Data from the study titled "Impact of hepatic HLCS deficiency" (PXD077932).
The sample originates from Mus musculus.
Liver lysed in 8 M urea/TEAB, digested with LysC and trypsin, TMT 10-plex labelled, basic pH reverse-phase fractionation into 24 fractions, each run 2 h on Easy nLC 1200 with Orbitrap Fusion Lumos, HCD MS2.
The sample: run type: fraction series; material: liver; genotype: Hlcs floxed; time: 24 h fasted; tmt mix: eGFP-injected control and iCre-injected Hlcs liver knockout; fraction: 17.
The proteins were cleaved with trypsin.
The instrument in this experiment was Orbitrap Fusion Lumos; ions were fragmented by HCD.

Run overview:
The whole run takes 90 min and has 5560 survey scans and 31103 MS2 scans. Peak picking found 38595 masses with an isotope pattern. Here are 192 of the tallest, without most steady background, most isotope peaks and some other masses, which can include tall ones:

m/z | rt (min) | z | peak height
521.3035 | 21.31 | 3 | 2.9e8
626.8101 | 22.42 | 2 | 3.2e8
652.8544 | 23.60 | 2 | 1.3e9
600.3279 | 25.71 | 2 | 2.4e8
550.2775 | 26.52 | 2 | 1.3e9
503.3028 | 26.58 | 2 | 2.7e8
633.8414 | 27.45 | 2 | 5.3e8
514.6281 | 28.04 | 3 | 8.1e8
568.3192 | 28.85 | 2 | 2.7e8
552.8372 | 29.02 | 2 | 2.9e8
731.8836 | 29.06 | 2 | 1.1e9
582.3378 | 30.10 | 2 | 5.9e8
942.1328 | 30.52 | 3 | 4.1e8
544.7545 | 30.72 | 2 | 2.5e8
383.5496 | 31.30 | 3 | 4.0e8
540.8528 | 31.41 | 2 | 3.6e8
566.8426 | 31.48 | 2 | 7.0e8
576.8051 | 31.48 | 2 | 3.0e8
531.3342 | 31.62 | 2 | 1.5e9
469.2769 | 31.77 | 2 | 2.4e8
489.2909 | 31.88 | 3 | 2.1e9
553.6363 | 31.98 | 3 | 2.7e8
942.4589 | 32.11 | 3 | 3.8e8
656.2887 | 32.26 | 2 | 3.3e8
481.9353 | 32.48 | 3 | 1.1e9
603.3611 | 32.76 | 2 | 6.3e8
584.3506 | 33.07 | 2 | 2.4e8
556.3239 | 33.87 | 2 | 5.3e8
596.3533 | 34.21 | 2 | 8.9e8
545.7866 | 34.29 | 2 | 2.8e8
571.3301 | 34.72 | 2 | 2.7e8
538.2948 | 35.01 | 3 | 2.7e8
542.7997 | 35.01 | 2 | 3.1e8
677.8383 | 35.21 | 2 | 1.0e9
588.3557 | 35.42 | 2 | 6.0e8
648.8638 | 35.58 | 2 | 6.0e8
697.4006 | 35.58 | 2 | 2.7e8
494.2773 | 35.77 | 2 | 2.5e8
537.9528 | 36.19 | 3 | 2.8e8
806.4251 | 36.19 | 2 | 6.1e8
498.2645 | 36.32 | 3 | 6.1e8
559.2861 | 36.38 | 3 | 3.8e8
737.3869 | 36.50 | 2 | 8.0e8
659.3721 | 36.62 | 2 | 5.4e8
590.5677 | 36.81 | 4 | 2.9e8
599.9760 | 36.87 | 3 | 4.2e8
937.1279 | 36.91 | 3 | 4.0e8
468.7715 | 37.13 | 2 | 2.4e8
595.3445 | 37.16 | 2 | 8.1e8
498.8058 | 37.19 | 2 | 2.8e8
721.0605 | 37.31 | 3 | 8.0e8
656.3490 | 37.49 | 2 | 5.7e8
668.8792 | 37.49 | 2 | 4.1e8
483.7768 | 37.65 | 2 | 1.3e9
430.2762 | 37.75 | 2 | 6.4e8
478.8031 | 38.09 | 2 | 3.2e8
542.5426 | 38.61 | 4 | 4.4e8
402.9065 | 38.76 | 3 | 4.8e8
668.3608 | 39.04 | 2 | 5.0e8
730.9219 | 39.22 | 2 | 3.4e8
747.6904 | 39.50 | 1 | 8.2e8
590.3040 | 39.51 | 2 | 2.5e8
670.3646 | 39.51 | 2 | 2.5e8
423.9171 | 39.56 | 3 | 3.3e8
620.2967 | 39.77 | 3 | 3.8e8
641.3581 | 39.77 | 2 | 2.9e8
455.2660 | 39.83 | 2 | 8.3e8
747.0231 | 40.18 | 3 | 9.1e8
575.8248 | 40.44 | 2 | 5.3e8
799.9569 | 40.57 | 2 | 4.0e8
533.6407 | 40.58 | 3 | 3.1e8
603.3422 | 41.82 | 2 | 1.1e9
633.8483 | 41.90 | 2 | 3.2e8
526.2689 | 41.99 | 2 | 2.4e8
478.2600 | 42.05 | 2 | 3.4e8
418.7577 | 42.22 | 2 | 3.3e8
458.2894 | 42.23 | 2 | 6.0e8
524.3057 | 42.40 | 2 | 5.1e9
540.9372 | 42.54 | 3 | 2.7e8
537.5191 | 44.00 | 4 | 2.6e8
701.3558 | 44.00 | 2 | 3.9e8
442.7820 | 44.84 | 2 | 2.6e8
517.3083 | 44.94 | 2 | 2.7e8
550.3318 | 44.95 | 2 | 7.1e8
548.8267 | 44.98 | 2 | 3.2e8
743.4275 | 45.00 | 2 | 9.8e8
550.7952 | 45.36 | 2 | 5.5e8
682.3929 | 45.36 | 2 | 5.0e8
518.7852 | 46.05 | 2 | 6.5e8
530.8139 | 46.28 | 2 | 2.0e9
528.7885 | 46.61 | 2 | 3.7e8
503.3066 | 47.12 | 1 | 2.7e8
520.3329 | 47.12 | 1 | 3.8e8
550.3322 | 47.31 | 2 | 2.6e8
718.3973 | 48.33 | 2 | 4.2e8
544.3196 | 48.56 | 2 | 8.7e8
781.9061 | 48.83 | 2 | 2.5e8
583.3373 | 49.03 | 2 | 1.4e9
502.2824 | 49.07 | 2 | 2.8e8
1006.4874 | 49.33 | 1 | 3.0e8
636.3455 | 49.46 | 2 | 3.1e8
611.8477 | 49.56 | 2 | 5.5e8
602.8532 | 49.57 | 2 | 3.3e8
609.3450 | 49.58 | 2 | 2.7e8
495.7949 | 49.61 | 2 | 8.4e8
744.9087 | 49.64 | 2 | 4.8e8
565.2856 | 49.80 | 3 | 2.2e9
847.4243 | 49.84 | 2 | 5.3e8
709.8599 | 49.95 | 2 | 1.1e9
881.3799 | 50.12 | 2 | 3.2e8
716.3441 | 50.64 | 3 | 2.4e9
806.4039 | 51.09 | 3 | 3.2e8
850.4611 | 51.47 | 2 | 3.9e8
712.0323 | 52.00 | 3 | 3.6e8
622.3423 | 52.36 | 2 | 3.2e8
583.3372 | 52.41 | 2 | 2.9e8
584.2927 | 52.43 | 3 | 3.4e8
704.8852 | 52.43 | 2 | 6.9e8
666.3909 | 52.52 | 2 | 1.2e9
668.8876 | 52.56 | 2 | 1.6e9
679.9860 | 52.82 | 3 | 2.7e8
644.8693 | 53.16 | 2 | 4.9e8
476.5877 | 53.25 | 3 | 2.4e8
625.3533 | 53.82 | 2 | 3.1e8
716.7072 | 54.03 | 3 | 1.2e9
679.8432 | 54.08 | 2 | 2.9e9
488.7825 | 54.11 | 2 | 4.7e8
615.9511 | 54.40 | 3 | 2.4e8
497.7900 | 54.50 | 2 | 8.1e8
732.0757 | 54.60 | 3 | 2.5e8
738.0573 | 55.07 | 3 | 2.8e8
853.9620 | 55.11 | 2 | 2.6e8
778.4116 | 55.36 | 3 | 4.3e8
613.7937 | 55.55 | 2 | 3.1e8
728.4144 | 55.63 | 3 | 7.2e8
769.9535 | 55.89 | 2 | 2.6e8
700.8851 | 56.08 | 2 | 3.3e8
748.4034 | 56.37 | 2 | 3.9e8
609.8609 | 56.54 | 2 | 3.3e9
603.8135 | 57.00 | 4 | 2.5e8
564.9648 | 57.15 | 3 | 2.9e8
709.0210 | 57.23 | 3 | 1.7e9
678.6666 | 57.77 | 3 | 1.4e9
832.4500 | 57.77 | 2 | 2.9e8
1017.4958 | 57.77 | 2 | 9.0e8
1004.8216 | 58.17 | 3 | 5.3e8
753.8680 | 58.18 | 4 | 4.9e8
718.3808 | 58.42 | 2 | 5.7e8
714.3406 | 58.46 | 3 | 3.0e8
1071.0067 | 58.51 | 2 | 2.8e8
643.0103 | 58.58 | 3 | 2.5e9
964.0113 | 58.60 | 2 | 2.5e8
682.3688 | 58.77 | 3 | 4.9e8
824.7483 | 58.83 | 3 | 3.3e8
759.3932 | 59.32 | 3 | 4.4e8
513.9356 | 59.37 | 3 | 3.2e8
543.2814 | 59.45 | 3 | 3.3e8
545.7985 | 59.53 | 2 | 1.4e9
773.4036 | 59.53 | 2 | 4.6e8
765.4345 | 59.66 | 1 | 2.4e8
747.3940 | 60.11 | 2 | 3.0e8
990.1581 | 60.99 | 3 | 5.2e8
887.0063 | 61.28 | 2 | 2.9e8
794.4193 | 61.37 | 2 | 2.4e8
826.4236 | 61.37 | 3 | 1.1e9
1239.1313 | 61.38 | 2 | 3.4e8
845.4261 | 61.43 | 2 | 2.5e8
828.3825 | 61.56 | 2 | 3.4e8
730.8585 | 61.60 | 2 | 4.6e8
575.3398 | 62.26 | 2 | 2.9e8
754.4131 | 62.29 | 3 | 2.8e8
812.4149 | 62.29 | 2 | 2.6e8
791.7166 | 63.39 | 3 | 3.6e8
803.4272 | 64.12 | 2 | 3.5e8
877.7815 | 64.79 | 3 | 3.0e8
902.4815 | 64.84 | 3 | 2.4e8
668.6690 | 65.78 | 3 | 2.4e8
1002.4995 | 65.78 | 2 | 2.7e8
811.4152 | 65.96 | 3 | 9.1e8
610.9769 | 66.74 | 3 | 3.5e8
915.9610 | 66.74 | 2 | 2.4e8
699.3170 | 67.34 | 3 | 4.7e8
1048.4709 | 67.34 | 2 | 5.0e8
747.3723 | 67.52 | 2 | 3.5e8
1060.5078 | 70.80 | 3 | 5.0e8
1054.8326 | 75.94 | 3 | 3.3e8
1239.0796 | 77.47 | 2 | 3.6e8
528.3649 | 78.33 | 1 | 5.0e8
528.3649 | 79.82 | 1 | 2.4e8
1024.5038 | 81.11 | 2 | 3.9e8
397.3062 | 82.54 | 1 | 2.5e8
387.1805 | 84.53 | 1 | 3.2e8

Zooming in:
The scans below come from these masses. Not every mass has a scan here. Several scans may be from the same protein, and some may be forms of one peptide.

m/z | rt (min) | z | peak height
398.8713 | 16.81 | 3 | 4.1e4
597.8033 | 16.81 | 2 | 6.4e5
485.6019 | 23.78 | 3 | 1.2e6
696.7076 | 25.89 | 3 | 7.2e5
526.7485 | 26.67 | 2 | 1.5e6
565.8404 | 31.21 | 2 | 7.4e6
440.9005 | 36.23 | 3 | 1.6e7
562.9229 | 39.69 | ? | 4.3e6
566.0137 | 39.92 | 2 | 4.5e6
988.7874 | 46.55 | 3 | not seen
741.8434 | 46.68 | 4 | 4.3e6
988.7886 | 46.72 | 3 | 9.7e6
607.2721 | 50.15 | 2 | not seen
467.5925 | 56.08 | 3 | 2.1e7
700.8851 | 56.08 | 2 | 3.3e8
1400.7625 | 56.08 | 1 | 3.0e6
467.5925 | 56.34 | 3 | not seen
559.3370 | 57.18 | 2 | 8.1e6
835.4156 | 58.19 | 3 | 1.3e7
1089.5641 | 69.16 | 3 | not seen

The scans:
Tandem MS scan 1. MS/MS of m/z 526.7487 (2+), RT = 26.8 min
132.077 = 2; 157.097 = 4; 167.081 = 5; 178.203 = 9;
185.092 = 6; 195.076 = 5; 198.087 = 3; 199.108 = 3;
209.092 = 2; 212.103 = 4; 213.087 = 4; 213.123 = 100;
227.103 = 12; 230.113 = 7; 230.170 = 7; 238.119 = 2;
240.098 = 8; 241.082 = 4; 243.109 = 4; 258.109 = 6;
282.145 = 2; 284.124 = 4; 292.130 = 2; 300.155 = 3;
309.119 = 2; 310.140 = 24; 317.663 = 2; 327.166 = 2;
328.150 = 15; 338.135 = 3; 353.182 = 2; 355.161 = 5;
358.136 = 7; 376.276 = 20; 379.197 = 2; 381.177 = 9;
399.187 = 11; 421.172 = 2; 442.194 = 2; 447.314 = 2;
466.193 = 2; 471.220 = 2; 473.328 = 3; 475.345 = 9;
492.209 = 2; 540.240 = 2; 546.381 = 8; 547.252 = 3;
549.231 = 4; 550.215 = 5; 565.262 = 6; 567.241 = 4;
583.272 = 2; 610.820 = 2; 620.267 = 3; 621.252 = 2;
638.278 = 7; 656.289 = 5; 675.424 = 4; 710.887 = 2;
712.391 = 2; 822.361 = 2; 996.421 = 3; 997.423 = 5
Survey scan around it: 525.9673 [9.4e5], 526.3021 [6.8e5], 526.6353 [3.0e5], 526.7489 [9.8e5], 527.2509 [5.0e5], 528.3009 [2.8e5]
Identified fragments: 213.12 y2 +PP, 300.16 y3 +S, 258.11 b2 +QE, 355.16 b3 +P, 656.29 b6 +ETA, 282.15 y3-H2O, 379.20 y4-H2O, 240.10 b2-H2O, 241.08 b2-NH3, 338.14 b3-NH3, 466.19 b4-H2O, 567.24 b5-H2O, 638.28 b6-H2O, 822.36 b8-H2O, 230.11 a2, 327.17 a3, 310.14 internal-PET-H2O, 328.15 internal-PET, 353.18 internal-APSP, 399.19 internal-PETA, 583.27 internal-PETAPS
Sequence: QEPETAPSPP (prob. 99%)

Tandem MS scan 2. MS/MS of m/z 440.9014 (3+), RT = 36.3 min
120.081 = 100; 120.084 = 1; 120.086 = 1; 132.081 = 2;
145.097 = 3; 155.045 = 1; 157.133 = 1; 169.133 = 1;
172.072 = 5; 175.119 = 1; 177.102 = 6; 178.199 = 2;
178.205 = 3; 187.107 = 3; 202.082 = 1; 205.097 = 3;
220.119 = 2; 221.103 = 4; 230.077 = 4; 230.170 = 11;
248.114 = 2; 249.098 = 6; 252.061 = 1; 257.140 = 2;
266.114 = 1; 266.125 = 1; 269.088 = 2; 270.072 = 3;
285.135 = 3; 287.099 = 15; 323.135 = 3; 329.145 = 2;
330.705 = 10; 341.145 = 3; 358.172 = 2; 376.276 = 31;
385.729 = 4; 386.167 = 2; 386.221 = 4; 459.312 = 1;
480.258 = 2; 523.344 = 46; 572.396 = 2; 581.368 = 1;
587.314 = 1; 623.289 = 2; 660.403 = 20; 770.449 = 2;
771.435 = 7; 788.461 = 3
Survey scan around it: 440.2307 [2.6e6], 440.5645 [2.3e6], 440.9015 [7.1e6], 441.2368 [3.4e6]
Identified fragments: 376.28 y1 +K[+229.1629], 523.34 y2 +F, 660.40 y3 +H, 330.71 y3²⁺, 788.46 y4 +Q, 587.31 y8²⁺, 205.10 b2 +FG, 770.45 y4-H2O, 771.44 y4-NH3, 386.22 y4-NH3²⁺, 177.10 a2, 172.07 internal-GN, 202.08 internal-ND-CO, 230.08 internal-ND, 257.14 internal-HF-CO, 266.13 internal-QH, 285.14 internal-HF, 287.10 internal-GND, 329.15 internal-NDV, 386.17 internal-GNDV, 120.08 F immonium, 230.17 intact tag
Sequence: FGNDVQHFK[+229.1629] (prob. 99%)

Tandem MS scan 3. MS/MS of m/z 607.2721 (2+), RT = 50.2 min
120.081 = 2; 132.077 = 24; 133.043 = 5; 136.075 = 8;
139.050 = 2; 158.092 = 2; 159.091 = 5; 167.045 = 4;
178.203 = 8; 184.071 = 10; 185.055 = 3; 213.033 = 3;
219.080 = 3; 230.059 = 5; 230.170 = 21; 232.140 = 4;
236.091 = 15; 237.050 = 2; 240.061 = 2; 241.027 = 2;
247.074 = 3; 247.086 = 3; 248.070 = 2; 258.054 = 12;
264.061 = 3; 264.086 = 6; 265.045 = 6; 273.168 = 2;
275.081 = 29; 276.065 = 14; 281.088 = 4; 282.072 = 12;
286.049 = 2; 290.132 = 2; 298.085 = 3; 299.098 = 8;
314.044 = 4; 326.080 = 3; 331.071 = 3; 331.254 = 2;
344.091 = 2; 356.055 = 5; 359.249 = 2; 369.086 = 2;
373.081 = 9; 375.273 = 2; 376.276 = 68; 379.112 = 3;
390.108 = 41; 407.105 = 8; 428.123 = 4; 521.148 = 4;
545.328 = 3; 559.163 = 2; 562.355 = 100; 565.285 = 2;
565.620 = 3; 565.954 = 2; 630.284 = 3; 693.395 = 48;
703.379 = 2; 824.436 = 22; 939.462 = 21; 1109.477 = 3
Identified fragments: 376.28 y1 +K[+229.1629], 562.36 y2 +W, 693.40 y3 +M, 824.44 y4 +M, 939.46 y5 +D, 275.08 b2 +NC[+57.0215], 390.11 b3 +D, 521.15 b4 +M, 359.25 y1-NH3, 545.33 y2-NH3, 258.05 b2-NH3, 373.08 b3-NH3, 247.09 a2, 219.08 internal-DM-CO, 247.07 internal-DM, 248.07 internal-C[+57.0215]D-CO, 276.07 internal-C[+57.0215]D, 407.11 internal-C[+57.0215]DM, 133.04 C(cam) immonium, 159.09 W immonium, 230.17 intact tag
Sequence: NC[+57.0215]DMMWK[+229.1629] (prob. 98%)

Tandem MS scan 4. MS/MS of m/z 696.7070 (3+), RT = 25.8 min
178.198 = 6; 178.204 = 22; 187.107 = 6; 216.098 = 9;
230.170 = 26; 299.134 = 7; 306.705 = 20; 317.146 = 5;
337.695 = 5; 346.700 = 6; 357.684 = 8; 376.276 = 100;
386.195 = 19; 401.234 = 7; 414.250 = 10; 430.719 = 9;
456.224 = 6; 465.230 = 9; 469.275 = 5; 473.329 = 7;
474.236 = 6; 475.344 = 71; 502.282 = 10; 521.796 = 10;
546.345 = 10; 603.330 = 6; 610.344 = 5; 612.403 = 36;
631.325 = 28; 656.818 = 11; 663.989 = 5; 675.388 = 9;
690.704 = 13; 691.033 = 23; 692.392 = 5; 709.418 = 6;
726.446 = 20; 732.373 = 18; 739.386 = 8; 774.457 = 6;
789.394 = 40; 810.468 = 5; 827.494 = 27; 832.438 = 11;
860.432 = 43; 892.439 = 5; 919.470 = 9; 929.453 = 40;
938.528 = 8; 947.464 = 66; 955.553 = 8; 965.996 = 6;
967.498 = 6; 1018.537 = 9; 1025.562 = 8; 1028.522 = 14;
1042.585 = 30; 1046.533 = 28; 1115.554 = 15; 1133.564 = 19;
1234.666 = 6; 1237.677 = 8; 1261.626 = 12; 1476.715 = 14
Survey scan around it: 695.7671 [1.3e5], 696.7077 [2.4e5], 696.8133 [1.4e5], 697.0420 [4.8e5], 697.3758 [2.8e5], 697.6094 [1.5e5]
Identified fragments: 376.28 y1 +K[+229.1629], 475.34 y2 +V, 612.40 y3 +H, 306.71 y3²⁺, 726.45 y4 +N, 827.49 y5 +T, 414.25 y5²⁺, 955.55 y6 +Q, 1042.59 y7 +S, 521.80 y7²⁺, 401.23 b2 +[+229.1629]-GN, 502.28 b3 +T, 631.33 b4 +E, 732.37 b5 +T, 789.39 b6 +G, 860.43 b7 +A, 947.46 b8 +S, 1046.53 b9 +V, 1133.56 b10 +S, 1261.63 b11 +Q, 1476.72 b13 +TN, 709.42 y4-NH3, 810.47 y5-NH3, 938.53 y6-NH3, 469.28 y6-H2O²⁺, 1025.56 y7-NH3, 929.45 b8-H2O, 1028.52 b9-H2O, 1115.55 b10-H2O, 603.33 a4, 832.44 a7, 919.47 a8, 1018.54 a9, 690.70 precursor-H2O³⁺, 691.03 precursor-NH3³⁺, 187.11 internal-SV, 216.10 internal-NT, 299.13 internal-SQT-H2O, 317.15 internal-SQT, 230.17 intact tag
Sequence: [+229.1629]-GNTETGASVSQTNHVK[+229.1629] (prob. 99%)

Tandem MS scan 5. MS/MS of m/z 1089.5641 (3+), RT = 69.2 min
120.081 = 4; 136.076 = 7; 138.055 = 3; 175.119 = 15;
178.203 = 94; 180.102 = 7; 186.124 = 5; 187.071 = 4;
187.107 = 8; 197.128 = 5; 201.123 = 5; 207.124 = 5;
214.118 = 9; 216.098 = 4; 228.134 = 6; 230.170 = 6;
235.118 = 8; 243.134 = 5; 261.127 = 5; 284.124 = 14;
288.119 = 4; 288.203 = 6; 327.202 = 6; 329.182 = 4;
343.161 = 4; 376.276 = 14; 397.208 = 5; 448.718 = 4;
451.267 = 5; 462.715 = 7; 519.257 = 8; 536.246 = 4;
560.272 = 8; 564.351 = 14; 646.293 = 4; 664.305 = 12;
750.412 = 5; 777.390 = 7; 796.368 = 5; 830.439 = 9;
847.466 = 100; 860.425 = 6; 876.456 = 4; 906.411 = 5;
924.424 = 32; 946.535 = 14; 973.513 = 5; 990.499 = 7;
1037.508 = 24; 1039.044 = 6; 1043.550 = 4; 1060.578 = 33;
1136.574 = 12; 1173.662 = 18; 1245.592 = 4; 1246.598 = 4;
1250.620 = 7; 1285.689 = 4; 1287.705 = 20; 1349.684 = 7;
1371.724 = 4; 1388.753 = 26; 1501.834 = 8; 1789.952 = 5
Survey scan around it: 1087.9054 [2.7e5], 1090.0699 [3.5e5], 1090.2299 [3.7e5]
Identified fragments: 175.12 y1 +R, 288.20 y2 +I, 451.27 y3 +Y, 564.35 y4 +L, 750.41 y6 +GE, 847.47 y7 +P, 946.54 y8 +V, 1060.58 y9 +N, 1173.66 y10 +L, 1287.71 y11 +N, 1388.75 y12 +T, 1501.83 y13 +L, 261.13 b2 +IM[+15.9949], 796.37 b7, 924.42 b8 +Q, 462.72 b8²⁺, 1037.51 b9 +I, 519.26 b9²⁺, 1136.57 b10 +V, 1250.62 b11 +N, 1349.68 b12 +V, 990.50 b18²⁺, 830.44 y7-NH3, 1043.55 y9-NH3, 1371.72 y12-NH3, 197.13 b2-CH4SO, 860.43 b8-CH4SO, 906.41 b8-H2O, 973.51 b9-CH4SO, 1285.69 b12-CH4SO, 186.12 internal-VN-CO, 187.07 internal-GE, 207.12 internal-PH-CO, 214.12 internal-VN, 216.10 internal-TN, 228.13 internal-NL, 235.12 internal-PH, 243.13 internal-EL, 284.12 internal-PGE, 288.12 internal-ETG, 327.20 internal-IVN, 329.18 internal-LTN, 343.16 internal-NVE, 397.21 internal-PGEL, 536.25 internal-PHTEA, 560.27 internal-PGELY, 664.31 internal-PHTEAQ, 136.08 Y immonium
Sequence: IM[+15.9949]PHTEAQIVNVETGELTNLNVPGELYIR (prob. 98%)

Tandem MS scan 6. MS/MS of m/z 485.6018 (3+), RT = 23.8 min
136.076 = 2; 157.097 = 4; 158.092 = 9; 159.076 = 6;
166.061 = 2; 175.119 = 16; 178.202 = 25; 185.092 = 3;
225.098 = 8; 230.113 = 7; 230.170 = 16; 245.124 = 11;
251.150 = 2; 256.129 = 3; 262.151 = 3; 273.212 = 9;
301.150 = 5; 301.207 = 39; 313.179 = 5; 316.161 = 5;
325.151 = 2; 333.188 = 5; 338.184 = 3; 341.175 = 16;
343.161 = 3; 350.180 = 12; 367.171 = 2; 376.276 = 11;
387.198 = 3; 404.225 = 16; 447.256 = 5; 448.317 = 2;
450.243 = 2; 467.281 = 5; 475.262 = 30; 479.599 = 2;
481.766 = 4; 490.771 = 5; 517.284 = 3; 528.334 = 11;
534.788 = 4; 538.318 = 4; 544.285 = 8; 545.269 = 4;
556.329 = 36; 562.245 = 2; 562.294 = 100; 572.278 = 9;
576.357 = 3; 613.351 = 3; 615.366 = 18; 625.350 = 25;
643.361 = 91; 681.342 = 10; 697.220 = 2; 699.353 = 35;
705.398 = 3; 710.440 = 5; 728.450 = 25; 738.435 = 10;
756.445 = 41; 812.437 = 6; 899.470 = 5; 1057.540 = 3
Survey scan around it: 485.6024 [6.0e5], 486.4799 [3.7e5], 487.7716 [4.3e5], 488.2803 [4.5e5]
Identified fragments: 175.12 y1 +R, 262.15 y2 +S, 333.19 y3 +A, 404.23 y4 +A, 475.26 y5 +A, 562.29 y6 +S, 699.35 y7 +H, 350.18 y7²⁺, 812.44 y8 +L, 899.47 y9 +S, 450.24 y9²⁺, 1057.54 y11 +SA, 301.21 b1 +[+229.1629]-A, 556.33 b4 +PSA, 643.36 b5 +S, 756.45 b6 +L, 447.26 b7²⁺ +H, 490.77 b8²⁺ +S, 158.09 y1-NH3, 245.12 y2-NH3, 316.16 y3-NH3, 387.20 y4-NH3, 544.29 y6-H2O, 545.27 y6-NH3, 681.34 y7-H2O, 341.18 y7-H2O²⁺, 467.28 b3-H2O, 538.32 b4-H2O, 625.35 b5-H2O, 738.44 b6-H2O, 481.77 b8-H2O²⁺, 517.28 b9-H2O²⁺, 273.21 a1, 528.33 a4, 615.37 a5, 728.45 a6, 479.60 precursor-H2O³⁺, 157.10 internal-PS-CO, 159.08 internal-SA, 185.09 internal-PS, 225.10 internal-HS, 230.11 internal-SAA, 251.15 internal-LH, 256.13 internal-PSA, 301.15 internal-SAAA, 338.18 internal-SLH, 343.16 internal-PSAS, 367.17 internal-HSAA, 230.17 intact tag
Sequence: [+229.1629]-APSASLHSAAASR (prob. 99%)

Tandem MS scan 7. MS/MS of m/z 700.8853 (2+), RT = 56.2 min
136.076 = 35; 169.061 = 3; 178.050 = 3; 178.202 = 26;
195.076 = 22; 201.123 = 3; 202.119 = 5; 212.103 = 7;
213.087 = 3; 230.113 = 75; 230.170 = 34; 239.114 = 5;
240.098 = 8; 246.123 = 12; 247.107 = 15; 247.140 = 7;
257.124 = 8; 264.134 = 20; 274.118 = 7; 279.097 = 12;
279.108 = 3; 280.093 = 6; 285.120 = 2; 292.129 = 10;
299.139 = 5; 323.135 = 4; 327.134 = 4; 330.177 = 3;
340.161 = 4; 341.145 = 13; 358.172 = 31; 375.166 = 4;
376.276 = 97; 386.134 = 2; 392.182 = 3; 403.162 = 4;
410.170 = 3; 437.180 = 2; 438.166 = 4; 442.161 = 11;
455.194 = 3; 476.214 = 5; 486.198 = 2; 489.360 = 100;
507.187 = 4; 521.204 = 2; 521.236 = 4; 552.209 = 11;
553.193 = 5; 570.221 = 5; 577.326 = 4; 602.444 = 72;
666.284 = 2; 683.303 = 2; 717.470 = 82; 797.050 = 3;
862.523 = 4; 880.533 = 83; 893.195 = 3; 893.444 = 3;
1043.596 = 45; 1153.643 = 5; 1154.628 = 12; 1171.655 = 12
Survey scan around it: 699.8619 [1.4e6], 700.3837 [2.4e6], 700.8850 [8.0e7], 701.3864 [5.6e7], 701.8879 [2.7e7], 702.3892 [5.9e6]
Identified fragments: 376.28 y1 +K[+229.1629], 489.36 y2 +L, 602.44 y3 +I, 717.47 y4 +D, 880.53 y5 +Y, 1043.60 y6 +Y, 1171.66 y7 +Q, 230.11 b2 +TQ, 358.17 b3 +Q, 521.24 b4 +Y, 862.52 y5-H2O, 1153.64 y7-H2O, 1154.63 y7-NH3, 577.33 y7-H2O²⁺, 212.10 b2-H2O, 213.09 b2-NH3, 340.16 b3-H2O, 341.15 b3-NH3, 666.28 b5-H2O, 202.12 a2, 330.18 a3, 257.12 internal-QQ, 264.13 internal-QY-CO, 279.10 internal-YD, 292.13 internal-QY, 299.14 internal-YY-CO, 327.13 internal-YY, 392.18 internal-YDI, 442.16 internal-YYD, 455.19 internal-QYY, 570.22 internal-QYYD, 136.08 Y immonium, 230.17 intact tag
Sequence: TQQYYDILK[+229.1629] (prob. 99%)

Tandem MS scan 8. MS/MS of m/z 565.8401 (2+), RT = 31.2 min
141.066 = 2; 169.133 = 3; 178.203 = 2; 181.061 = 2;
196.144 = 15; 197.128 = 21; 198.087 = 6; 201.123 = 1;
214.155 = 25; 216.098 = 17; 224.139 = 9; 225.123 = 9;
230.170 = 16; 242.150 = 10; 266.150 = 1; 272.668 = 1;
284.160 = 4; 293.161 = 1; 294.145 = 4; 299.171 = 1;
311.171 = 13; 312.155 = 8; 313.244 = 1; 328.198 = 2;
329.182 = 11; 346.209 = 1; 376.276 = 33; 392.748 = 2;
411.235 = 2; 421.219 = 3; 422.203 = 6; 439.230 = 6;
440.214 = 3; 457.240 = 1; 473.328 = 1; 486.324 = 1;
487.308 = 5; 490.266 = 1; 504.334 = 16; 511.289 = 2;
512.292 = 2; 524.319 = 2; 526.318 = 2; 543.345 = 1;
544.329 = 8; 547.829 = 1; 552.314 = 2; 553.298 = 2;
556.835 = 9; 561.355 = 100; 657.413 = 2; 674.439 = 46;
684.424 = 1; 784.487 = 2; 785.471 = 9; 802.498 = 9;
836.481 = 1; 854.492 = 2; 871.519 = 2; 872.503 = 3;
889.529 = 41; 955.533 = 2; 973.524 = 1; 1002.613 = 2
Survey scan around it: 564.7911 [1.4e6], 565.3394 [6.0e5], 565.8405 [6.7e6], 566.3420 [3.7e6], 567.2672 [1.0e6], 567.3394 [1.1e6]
Identified fragments: 376.28 y1 +K[+229.1629], 504.33 y2 +Q, 561.36 y3 +G, 674.44 y4 +L, 802.50 y5 +Q, 889.53 y6 +S, 1002.61 y7 +L, 242.15 b2 +QL, 329.18 b3 +S, 457.24 b4 +Q, 486.32 y2-H2O, 487.31 y2-NH3, 543.35 y3-H2O, 544.33 y3-NH3, 657.41 y4-NH3, 785.47 y5-NH3, 871.52 y6-H2O, 872.50 y6-NH3, 224.14 b2-H2O, 225.12 b2-NH3, 311.17 b3-H2O, 312.16 b3-NH3, 439.23 b4-H2O, 440.21 b4-NH3, 552.31 b5-H2O, 553.30 b5-NH3, 214.16 a2, 556.84 precursor-H2O²⁺, 198.09 internal-SQ-H2O, 201.12 internal-LS, 216.10 internal-SQ, 299.17 internal-QLG, 230.17 intact tag
Sequence: QLSQLGQK[+229.1629] (prob. 99%)

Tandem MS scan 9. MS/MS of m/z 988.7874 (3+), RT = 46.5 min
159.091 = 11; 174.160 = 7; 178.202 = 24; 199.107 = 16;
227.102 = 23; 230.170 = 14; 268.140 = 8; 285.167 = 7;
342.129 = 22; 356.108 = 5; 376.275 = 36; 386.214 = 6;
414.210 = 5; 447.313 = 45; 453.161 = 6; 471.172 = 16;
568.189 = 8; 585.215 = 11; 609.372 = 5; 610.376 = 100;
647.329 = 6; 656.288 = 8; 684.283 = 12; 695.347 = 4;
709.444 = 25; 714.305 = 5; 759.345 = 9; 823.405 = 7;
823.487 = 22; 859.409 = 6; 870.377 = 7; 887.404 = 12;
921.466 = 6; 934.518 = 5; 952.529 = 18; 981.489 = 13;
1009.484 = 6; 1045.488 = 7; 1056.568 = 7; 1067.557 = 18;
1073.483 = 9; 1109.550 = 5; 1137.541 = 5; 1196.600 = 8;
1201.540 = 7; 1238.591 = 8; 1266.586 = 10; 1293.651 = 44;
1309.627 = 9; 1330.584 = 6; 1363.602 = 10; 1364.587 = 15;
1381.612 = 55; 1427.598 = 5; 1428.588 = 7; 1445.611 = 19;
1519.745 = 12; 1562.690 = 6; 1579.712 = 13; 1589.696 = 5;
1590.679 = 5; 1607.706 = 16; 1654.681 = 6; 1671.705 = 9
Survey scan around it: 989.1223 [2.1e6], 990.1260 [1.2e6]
Identified fragments: 376.28 y1 +K[+229.1629], 447.31 y2 +A, 610.38 y3 +Y, 709.44 y4 +V, 823.49 y5 +N, 952.53 y6 +E, 1067.56 y7 +D, 1196.60 y8 +E, 1293.65 y9 +P, 647.33 y9²⁺, 1519.75 y11 +PE, 285.17 b2 +QR, 414.21 b3 +E, 759.35 b6 +PTM[+15.9949], 887.40 b7 +Q, 1073.48 b8 +W, 1201.54 b9 +Q, 1330.58 b10 +E, 1445.61 b11 +D, 1671.71 b13 +PE, 934.52 y6-H2O, 268.14 b2-NH3, 695.35 b6-CH4SO, 823.41 b7-CH4SO, 870.38 b7-NH3, 1009.48 b8-CH4SO, 1137.54 b9-CH4SO, 1266.59 b10-CH4SO, 1381.61 b11-CH4SO, 1427.60 b11-H2O, 1428.59 b11-NH3, 714.31 b11-H2O²⁺, 1607.71 b13-CH4SO, 1654.68 b13-NH3, 386.21 a3, 859.41 a7, 1045.49 a8, 199.11 internal-PT, 227.10 internal-EP, 342.13 internal-EDP, 471.17 internal-EDPE, 585.22 internal-PEDEN, 684.28 internal-PEDENV, 159.09 W immonium, 230.17 intact tag
Sequence: QREPTM[+15.9949]QWQEDPEPEDENVYAK[+229.1629] (prob. 95%)

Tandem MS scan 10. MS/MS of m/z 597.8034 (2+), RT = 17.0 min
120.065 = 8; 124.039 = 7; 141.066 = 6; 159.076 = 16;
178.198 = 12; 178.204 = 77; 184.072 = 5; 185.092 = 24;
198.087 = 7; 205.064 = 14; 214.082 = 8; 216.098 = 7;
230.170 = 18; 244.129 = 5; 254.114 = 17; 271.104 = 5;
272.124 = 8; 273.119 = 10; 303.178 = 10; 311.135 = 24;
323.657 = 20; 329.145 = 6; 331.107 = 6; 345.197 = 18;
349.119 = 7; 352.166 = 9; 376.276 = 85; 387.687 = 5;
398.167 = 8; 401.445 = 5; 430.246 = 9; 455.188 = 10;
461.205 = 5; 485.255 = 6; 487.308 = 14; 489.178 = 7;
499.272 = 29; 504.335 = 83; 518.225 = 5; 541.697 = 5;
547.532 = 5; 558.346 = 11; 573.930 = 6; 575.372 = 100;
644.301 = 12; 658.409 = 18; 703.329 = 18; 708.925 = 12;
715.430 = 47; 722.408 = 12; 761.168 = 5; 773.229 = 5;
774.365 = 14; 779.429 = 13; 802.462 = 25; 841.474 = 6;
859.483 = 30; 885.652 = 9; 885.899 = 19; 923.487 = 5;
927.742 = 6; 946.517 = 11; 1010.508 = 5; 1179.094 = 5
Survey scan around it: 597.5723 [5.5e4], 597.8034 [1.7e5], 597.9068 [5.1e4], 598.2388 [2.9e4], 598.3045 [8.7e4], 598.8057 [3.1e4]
Identified fragments: 376.28 y1 +K[+229.1629], 504.34 y2 +Q, 575.37 y3 +A, 722.41 y4 +M[+15.9949], 779.43 y5 +G, 923.49 y7 +GS, 1010.51 y8 +S, 185.09 b2 +[+42.0106]-AA, 272.12 b3 +S, 329.15 b4 +G, 487.31 y2-NH3, 558.35 y3-NH3, 658.41 y4-CH4SO, 715.43 y5-CH4SO, 802.46 y6-CH4SO, 859.48 y7-CH4SO, 946.52 y8-CH4SO, 254.11 b3-H2O, 311.14 b4-H2O, 398.17 b5-H2O, 455.19 b6-H2O, 244.13 a3, 141.07 internal-AS-H2O, 159.08 internal-AS, 198.09 internal-ASG-H2O, 205.06 internal-GM[+15.9949], 216.10 internal-ASG, 349.12 internal-GSGM[+15.9949], 230.17 intact tag
Sequence: [+42.0106]-AASGSGM[+15.9949]AQK[+229.1629] (prob. 99%)

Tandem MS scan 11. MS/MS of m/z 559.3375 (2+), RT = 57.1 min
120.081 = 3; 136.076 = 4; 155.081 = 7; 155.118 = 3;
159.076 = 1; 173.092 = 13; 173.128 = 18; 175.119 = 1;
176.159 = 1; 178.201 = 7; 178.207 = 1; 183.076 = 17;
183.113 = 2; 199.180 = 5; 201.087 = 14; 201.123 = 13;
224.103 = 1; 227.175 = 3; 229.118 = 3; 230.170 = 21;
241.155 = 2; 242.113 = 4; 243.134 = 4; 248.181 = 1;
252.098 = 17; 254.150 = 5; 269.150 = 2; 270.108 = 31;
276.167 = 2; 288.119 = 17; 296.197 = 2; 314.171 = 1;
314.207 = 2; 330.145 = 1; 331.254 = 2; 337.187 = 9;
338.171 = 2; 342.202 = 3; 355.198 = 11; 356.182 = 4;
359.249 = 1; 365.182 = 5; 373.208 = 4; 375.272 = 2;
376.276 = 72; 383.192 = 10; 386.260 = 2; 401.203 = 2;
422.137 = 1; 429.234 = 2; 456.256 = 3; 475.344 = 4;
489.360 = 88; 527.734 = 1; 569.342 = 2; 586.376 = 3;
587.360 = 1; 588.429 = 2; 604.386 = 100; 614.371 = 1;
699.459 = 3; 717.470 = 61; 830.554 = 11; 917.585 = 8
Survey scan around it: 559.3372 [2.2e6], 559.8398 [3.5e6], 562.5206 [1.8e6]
Identified fragments: 376.28 y1 +K[+229.1629], 489.36 y2 +I, 604.39 y3 +D, 717.47 y4 +L, 830.55 y5 +L, 917.59 y6 +S, 201.09 b2 +EA, 288.12 b3 +S, 401.20 b4 +L, 359.25 y1-NH3, 586.38 y3-H2O, 587.36 y3-NH3, 699.46 y4-H2O, 183.08 b2-H2O, 270.11 b3-H2O, 383.19 b4-H2O, 173.09 a2, 373.21 a4, 159.08 internal-AS, 173.13 internal-SL-CO, 183.11 internal-SL-H2O, 199.18 internal-LL-CO, 201.12 internal-SL, 227.18 internal-LL, 229.12 internal-LD, 296.20 internal-SLL-H2O, 314.21 internal-SLL, 342.20 internal-LLD, 429.23 internal-SLLD, 230.17 intact tag
Sequence: EASLLDIK[+229.1629] (prob. 99%)

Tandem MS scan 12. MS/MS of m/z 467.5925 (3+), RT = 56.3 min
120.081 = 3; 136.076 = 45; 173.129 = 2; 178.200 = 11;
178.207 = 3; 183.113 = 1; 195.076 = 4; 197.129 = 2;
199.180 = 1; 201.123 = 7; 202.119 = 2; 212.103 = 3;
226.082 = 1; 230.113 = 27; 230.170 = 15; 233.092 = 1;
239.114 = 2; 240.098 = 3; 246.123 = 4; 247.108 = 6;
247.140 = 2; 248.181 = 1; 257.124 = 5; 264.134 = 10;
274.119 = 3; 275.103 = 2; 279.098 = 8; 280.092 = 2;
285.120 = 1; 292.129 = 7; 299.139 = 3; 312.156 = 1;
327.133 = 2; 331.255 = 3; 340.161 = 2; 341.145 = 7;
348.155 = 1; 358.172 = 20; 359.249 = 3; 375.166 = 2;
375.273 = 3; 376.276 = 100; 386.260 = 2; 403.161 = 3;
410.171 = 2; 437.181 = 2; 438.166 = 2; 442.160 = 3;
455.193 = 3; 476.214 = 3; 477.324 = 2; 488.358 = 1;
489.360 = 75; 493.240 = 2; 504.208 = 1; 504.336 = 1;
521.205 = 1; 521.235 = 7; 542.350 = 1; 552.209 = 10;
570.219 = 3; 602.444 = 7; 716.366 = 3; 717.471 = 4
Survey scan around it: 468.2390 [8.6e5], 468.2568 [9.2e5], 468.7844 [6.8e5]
Same neutral mass as scan 7, in a different charge state and at about the same time. Shared peaks include scan 7's b2, b3, b4, y1, y2, y3 and y4.
Identified fragments: 376.28 y1 +K[+229.1629], 489.36 y2 +L, 602.44 y3 +I, 717.47 y4 +D, 230.11 b2 +TQ, 358.17 b3 +Q, 521.24 b4 +Y, 359.25 y1-NH3, 212.10 b2-H2O, 340.16 b3-H2O, 341.15 b3-NH3, 504.21 b4-NH3, 202.12 a2, 493.24 a4, 257.12 internal-QQ, 264.13 internal-QY-CO, 279.10 internal-YD, 292.13 internal-QY, 299.14 internal-YY-CO, 327.13 internal-YY, 442.16 internal-YYD, 455.19 internal-QYY, 570.22 internal-QYYD, 136.08 Y immonium, 230.17 intact tag
Sequence: TQQYYDILK[+229.1629] (prob. 99%)

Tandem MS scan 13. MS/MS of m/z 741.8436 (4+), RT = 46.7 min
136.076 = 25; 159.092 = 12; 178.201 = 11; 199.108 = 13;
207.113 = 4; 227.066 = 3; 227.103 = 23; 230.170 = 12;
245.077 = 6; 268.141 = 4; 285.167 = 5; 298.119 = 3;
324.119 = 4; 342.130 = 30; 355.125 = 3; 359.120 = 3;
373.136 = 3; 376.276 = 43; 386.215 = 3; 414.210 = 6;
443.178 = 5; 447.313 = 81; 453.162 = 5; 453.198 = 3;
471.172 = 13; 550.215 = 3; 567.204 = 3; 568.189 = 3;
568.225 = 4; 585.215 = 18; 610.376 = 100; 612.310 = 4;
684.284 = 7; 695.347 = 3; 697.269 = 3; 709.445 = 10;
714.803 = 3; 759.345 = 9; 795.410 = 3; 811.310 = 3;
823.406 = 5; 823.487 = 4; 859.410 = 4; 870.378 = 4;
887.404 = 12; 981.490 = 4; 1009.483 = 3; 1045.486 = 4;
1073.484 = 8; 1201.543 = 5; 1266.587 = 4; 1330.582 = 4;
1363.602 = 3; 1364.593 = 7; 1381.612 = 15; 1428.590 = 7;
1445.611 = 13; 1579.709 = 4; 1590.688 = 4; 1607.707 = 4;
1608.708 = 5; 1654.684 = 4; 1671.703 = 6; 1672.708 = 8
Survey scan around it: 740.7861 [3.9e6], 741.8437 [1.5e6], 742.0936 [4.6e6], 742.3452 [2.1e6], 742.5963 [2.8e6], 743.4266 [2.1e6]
The same neutral mass as scan 9, in a different charge state and at about the same time. Recurring here: scan 9's b10, b11, b13, y1, y2, y3, y4 and y5.
Identified fragments: 376.28 y1 +K[+229.1629], 447.31 y2 +A, 610.38 y3 +Y, 709.45 y4 +V, 823.49 y5 +N, 285.17 b2 +QR, 414.21 b3 +E, 612.31 b5 +PT, 759.35 b6 +M[+15.9949], 887.40 b7 +Q, 1073.48 b8 +W, 1201.54 b9 +Q, 1330.58 b10 +E, 1445.61 b11 +D, 1671.70 b13 +PE, 268.14 b2-NH3, 695.35 b6-CH4SO, 823.41 b7-CH4SO, 870.38 b7-NH3, 1009.48 b8-CH4SO, 1266.59 b10-CH4SO, 1381.61 b11-CH4SO, 1428.59 b11-NH3, 714.80 b11-NH3²⁺, 1607.71 b13-CH4SO, 1654.68 b13-NH3, 386.22 a3, 859.41 a7, 1045.49 a8, 199.11 internal-PT, 227.07 internal-ED-H2O, 227.10 internal-EP, 245.08 internal-ED, 324.12 internal-EDP-H2O, 342.13 internal-EDP, 355.13 internal-QED-H2O, 359.12 internal-DEN, 373.14 internal-QED, 453.20 internal-PEPE, 471.17 internal-EDPE, 568.23 internal-PEPED, 585.22 internal-PEDEN, 684.28 internal-PEDENV, 697.27 internal-PEPEDE, 136.08 Y immonium, 159.09 W immonium, 230.17 intact tag, 1608.71 b13-CH4SO isotope, 1672.71 b13 isotope
Sequence: QREPTM[+15.9949]QWQEDPEPEDENVYAK[+229.1629] (prob. 98%)

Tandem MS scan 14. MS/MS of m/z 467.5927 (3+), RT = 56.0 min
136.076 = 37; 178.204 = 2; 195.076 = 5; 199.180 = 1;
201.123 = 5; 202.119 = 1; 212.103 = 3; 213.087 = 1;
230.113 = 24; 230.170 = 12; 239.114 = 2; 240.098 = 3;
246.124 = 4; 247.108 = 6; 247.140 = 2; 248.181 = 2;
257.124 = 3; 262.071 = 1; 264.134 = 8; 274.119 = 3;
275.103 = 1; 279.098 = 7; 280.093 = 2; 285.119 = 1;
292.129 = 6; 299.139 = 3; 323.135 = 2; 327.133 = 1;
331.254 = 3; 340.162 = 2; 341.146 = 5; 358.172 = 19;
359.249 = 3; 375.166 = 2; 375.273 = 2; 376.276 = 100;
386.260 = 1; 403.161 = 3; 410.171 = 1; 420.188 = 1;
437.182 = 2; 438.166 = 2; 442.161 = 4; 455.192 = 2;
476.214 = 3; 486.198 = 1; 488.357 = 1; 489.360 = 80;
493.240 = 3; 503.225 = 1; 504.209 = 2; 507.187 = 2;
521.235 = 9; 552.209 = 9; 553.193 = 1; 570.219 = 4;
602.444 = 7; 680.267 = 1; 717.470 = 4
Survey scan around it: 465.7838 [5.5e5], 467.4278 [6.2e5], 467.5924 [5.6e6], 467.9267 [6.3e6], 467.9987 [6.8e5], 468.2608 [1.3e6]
The same neutral mass as scan 7, at another charge and at about the same time. Recurring here: scan 7's b2, b3, b4, y1, y2, y3 and y4.
Identified fragments: 376.28 y1 +K[+229.1629], 489.36 y2 +L, 602.44 y3 +I, 717.47 y4 +D, 230.11 b2 +TQ, 358.17 b3 +Q, 521.24 b4 +Y, 359.25 y1-NH3, 212.10 b2-H2O, 213.09 b2-NH3, 340.16 b3-H2O, 341.15 b3-NH3, 503.23 b4-H2O, 504.21 b4-NH3, 202.12 a2, 493.24 a4, 257.12 internal-QQ, 264.13 internal-QY-CO, 279.10 internal-YD, 292.13 internal-QY, 299.14 internal-YY-CO, 327.13 internal-YY, 420.19 internal-QQY, 442.16 internal-YYD, 455.19 internal-QYY, 570.22 internal-QYYD, 136.08 Y immonium, 230.17 intact tag
Sequence: TQQYYDILK[+229.1629] (prob. 99%)

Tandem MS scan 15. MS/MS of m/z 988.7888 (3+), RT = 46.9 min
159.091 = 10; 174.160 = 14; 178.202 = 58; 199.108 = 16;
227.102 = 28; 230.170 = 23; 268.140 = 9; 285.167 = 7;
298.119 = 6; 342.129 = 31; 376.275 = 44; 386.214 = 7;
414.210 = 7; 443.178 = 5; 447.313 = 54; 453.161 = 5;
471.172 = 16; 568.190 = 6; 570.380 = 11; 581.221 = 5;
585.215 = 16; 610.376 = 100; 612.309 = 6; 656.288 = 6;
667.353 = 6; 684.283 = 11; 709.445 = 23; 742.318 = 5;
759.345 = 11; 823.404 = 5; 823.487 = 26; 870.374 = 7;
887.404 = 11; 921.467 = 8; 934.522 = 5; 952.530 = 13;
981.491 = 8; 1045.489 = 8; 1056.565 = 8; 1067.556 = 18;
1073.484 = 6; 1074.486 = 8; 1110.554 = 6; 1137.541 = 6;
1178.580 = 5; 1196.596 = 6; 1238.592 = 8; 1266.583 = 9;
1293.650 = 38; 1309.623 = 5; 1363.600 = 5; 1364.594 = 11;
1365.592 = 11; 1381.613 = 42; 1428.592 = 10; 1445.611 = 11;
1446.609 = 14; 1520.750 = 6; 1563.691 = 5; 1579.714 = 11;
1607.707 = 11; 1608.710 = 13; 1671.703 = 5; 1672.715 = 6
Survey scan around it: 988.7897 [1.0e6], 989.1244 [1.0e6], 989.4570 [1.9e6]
Same neutral mass as scan 13, at another charge and at about the same time. Shared peaks include that scan's b8, b11, b13, y1, y2, y3, y4 and y5.
Identified fragments: 376.28 y1 +K[+229.1629], 447.31 y2 +A, 610.38 y3 +Y, 709.45 y4 +V, 823.49 y5 +N, 952.53 y6 +E, 1067.56 y7 +D, 1196.60 y8 +E, 1293.65 y9 +P, 285.17 b2 +QR, 414.21 b3 +E, 612.31 b5 +PT, 759.35 b6 +M[+15.9949], 887.40 b7 +Q, 1073.48 b8 +W, 1445.61 b11 +QED, 1671.70 b13 +PE, 934.52 y6-H2O, 1178.58 y8-H2O, 268.14 b2-NH3, 742.32 b6-NH3, 823.40 b7-CH4SO, 870.37 b7-NH3, 1137.54 b9-CH4SO, 1266.58 b10-CH4SO, 1381.61 b11-CH4SO, 1428.59 b11-NH3, 1607.71 b13-CH4SO, 386.21 a3, 1045.49 a8, 199.11 internal-PT, 227.10 internal-EP, 342.13 internal-EDP, 471.17 internal-EDPE, 585.22 internal-PEDEN, 684.28 internal-PEDENV, 159.09 W immonium, 230.17 intact tag, 1074.49 b8 isotope, 1446.61 b11 isotope, 1608.71 b13-CH4SO isotope, 1672.72 b13 isotope
Sequence: QREPTM[+15.9949]QWQEDPEPEDENVYAK[+229.1629] (prob. 98%)

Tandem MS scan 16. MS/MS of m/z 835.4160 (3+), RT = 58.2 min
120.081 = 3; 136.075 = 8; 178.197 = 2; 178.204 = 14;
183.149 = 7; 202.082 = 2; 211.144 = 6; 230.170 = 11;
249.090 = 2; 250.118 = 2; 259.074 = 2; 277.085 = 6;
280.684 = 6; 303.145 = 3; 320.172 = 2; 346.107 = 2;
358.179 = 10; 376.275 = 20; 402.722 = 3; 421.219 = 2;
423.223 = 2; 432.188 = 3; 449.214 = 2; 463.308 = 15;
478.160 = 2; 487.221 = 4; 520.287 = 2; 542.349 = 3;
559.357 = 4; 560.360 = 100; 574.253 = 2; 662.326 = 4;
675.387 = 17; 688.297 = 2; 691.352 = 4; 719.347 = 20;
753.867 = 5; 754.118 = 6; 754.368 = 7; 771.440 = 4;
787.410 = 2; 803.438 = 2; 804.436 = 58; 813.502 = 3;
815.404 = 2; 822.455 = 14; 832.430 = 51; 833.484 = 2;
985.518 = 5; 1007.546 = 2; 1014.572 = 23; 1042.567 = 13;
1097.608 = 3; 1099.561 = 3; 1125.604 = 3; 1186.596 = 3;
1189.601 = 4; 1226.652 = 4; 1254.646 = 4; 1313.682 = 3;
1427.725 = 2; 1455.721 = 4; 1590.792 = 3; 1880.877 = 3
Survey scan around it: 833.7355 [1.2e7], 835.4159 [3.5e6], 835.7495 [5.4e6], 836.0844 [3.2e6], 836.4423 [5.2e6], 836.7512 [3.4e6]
Identified fragments: 376.28 y1 +K[+229.1629], 463.31 y2 +S, 560.36 y3 +P, 280.68 y3²⁺, 675.39 y4 +D, 822.46 y5 +F, 985.52 y6 +Y, 1099.56 y7 +N, 1186.60 y8 +S, 320.17 b2 +YR, 449.21 b3 +E, 662.33 b5 +VN, 719.35 b6 +G, 832.43 b7 +L, 1042.57 b9 +PI, 1189.60 b10 +M[+15.9949], 542.35 y3-H2O, 402.72 y5-H2O²⁺, 303.15 b2-NH3, 432.19 b3-NH3, 815.40 b7-NH3, 1125.60 b10-CH4SO, 1254.65 b11-CH4SO, 1455.72 b13-CH4SO, 1880.88 b16-CH4SO, 421.22 a3, 691.35 a6, 804.44 a7, 1014.57 a9, 183.15 internal-LP-CO, 202.08 internal-SN, 211.14 internal-LP, 249.09 internal-M[+15.9949]E-CO, 259.07 internal-M[+15.9949]E-H2O, 277.09 internal-M[+15.9949]E, 358.18 internal-PIM[+15.9949], 478.16 internal-M[+15.9949]ESN, 487.22 internal-PIM[+15.9949]E, 574.25 internal-PIM[+15.9949]ES, 688.30 internal-PIM[+15.9949]ESN, 120.08 F immonium, 136.08 Y immonium, 230.17 intact tag
Sequence: YREVNGLPIM[+15.9949]ESNYFDPSK[+229.1629] (prob. 99%)

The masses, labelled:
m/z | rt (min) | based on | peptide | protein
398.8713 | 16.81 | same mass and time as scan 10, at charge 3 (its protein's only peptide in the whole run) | [+42.0106]-AASGSGM[+15.9949]AQK[+229.1629] | Cops5 (rests on one peptide)
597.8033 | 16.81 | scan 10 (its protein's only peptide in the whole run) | [+42.0106]-AASGSGM[+15.9949]AQK[+229.1629] | Cops5 (rests on one peptide)
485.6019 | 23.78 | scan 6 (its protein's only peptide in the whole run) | [+229.1629]-APSASLHSAAASR | Fam20a (rests on one peptide)
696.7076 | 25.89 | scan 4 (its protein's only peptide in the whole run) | [+229.1629]-GNTETGASVSQTNHVK[+229.1629] | Cdk13 (rests on one peptide)
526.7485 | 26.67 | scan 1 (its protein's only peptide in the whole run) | QEPETAPSPP | Mrps23 (rests on one peptide)
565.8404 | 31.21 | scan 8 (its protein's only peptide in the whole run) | QLSQLGQK[+229.1629] | Scfd1 (rests on one peptide)
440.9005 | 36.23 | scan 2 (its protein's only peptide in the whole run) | FGNDVQHFK[+229.1629] | Grb2 (rests on one peptide)
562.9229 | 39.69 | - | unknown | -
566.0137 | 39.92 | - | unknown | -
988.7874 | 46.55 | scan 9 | QREPTM[+15.9949]QWQEDPEPEDENVYAK[+229.1629] | Ndufb11
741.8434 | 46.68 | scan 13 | QREPTM[+15.9949]QWQEDPEPEDENVYAK[+229.1629] | Ndufb11
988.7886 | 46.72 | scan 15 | QREPTM[+15.9949]QWQEDPEPEDENVYAK[+229.1629] | Ndufb11
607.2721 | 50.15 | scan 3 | NC[+57.0215]DMMWK[+229.1629] | Qdpr
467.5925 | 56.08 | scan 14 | TQQYYDILK[+229.1629] | Acsf2
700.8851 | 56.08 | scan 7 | TQQYYDILK[+229.1629] | Acsf2
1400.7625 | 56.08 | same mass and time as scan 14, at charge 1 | TQQYYDILK[+229.1629] | Acsf2
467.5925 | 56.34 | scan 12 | TQQYYDILK[+229.1629] | Acsf2
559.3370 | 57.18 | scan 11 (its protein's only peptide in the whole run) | EASLLDIK[+229.1629] | Erc1 (rests on one peptide)
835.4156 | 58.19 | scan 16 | YREVNGLPIM[+15.9949]ESNYFDPSK[+229.1629] | Ndufb11
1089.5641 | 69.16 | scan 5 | IM[+15.9949]PHTEAQIVNVETGELTNLNVPGELYIR | Acsf2

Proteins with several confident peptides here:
- Scans 5, 7, 12 and 14: 2 peptides of Medium-chain acyl-CoA ligase ACSF2, mitochondrial (Acsf2, Q8VCW8). These scans cover residues 183-191 and 436-464 of its 615 residues.
- Scans 9, 13, 15 and 16: 2 peptides of NADH dehydrogenase [ubiquinone] 1 beta subcomplex subunit 11, mitochondrial (Ndufb11, O09111). These scans cover residues 46-67 and 126-144 of its 151 residues.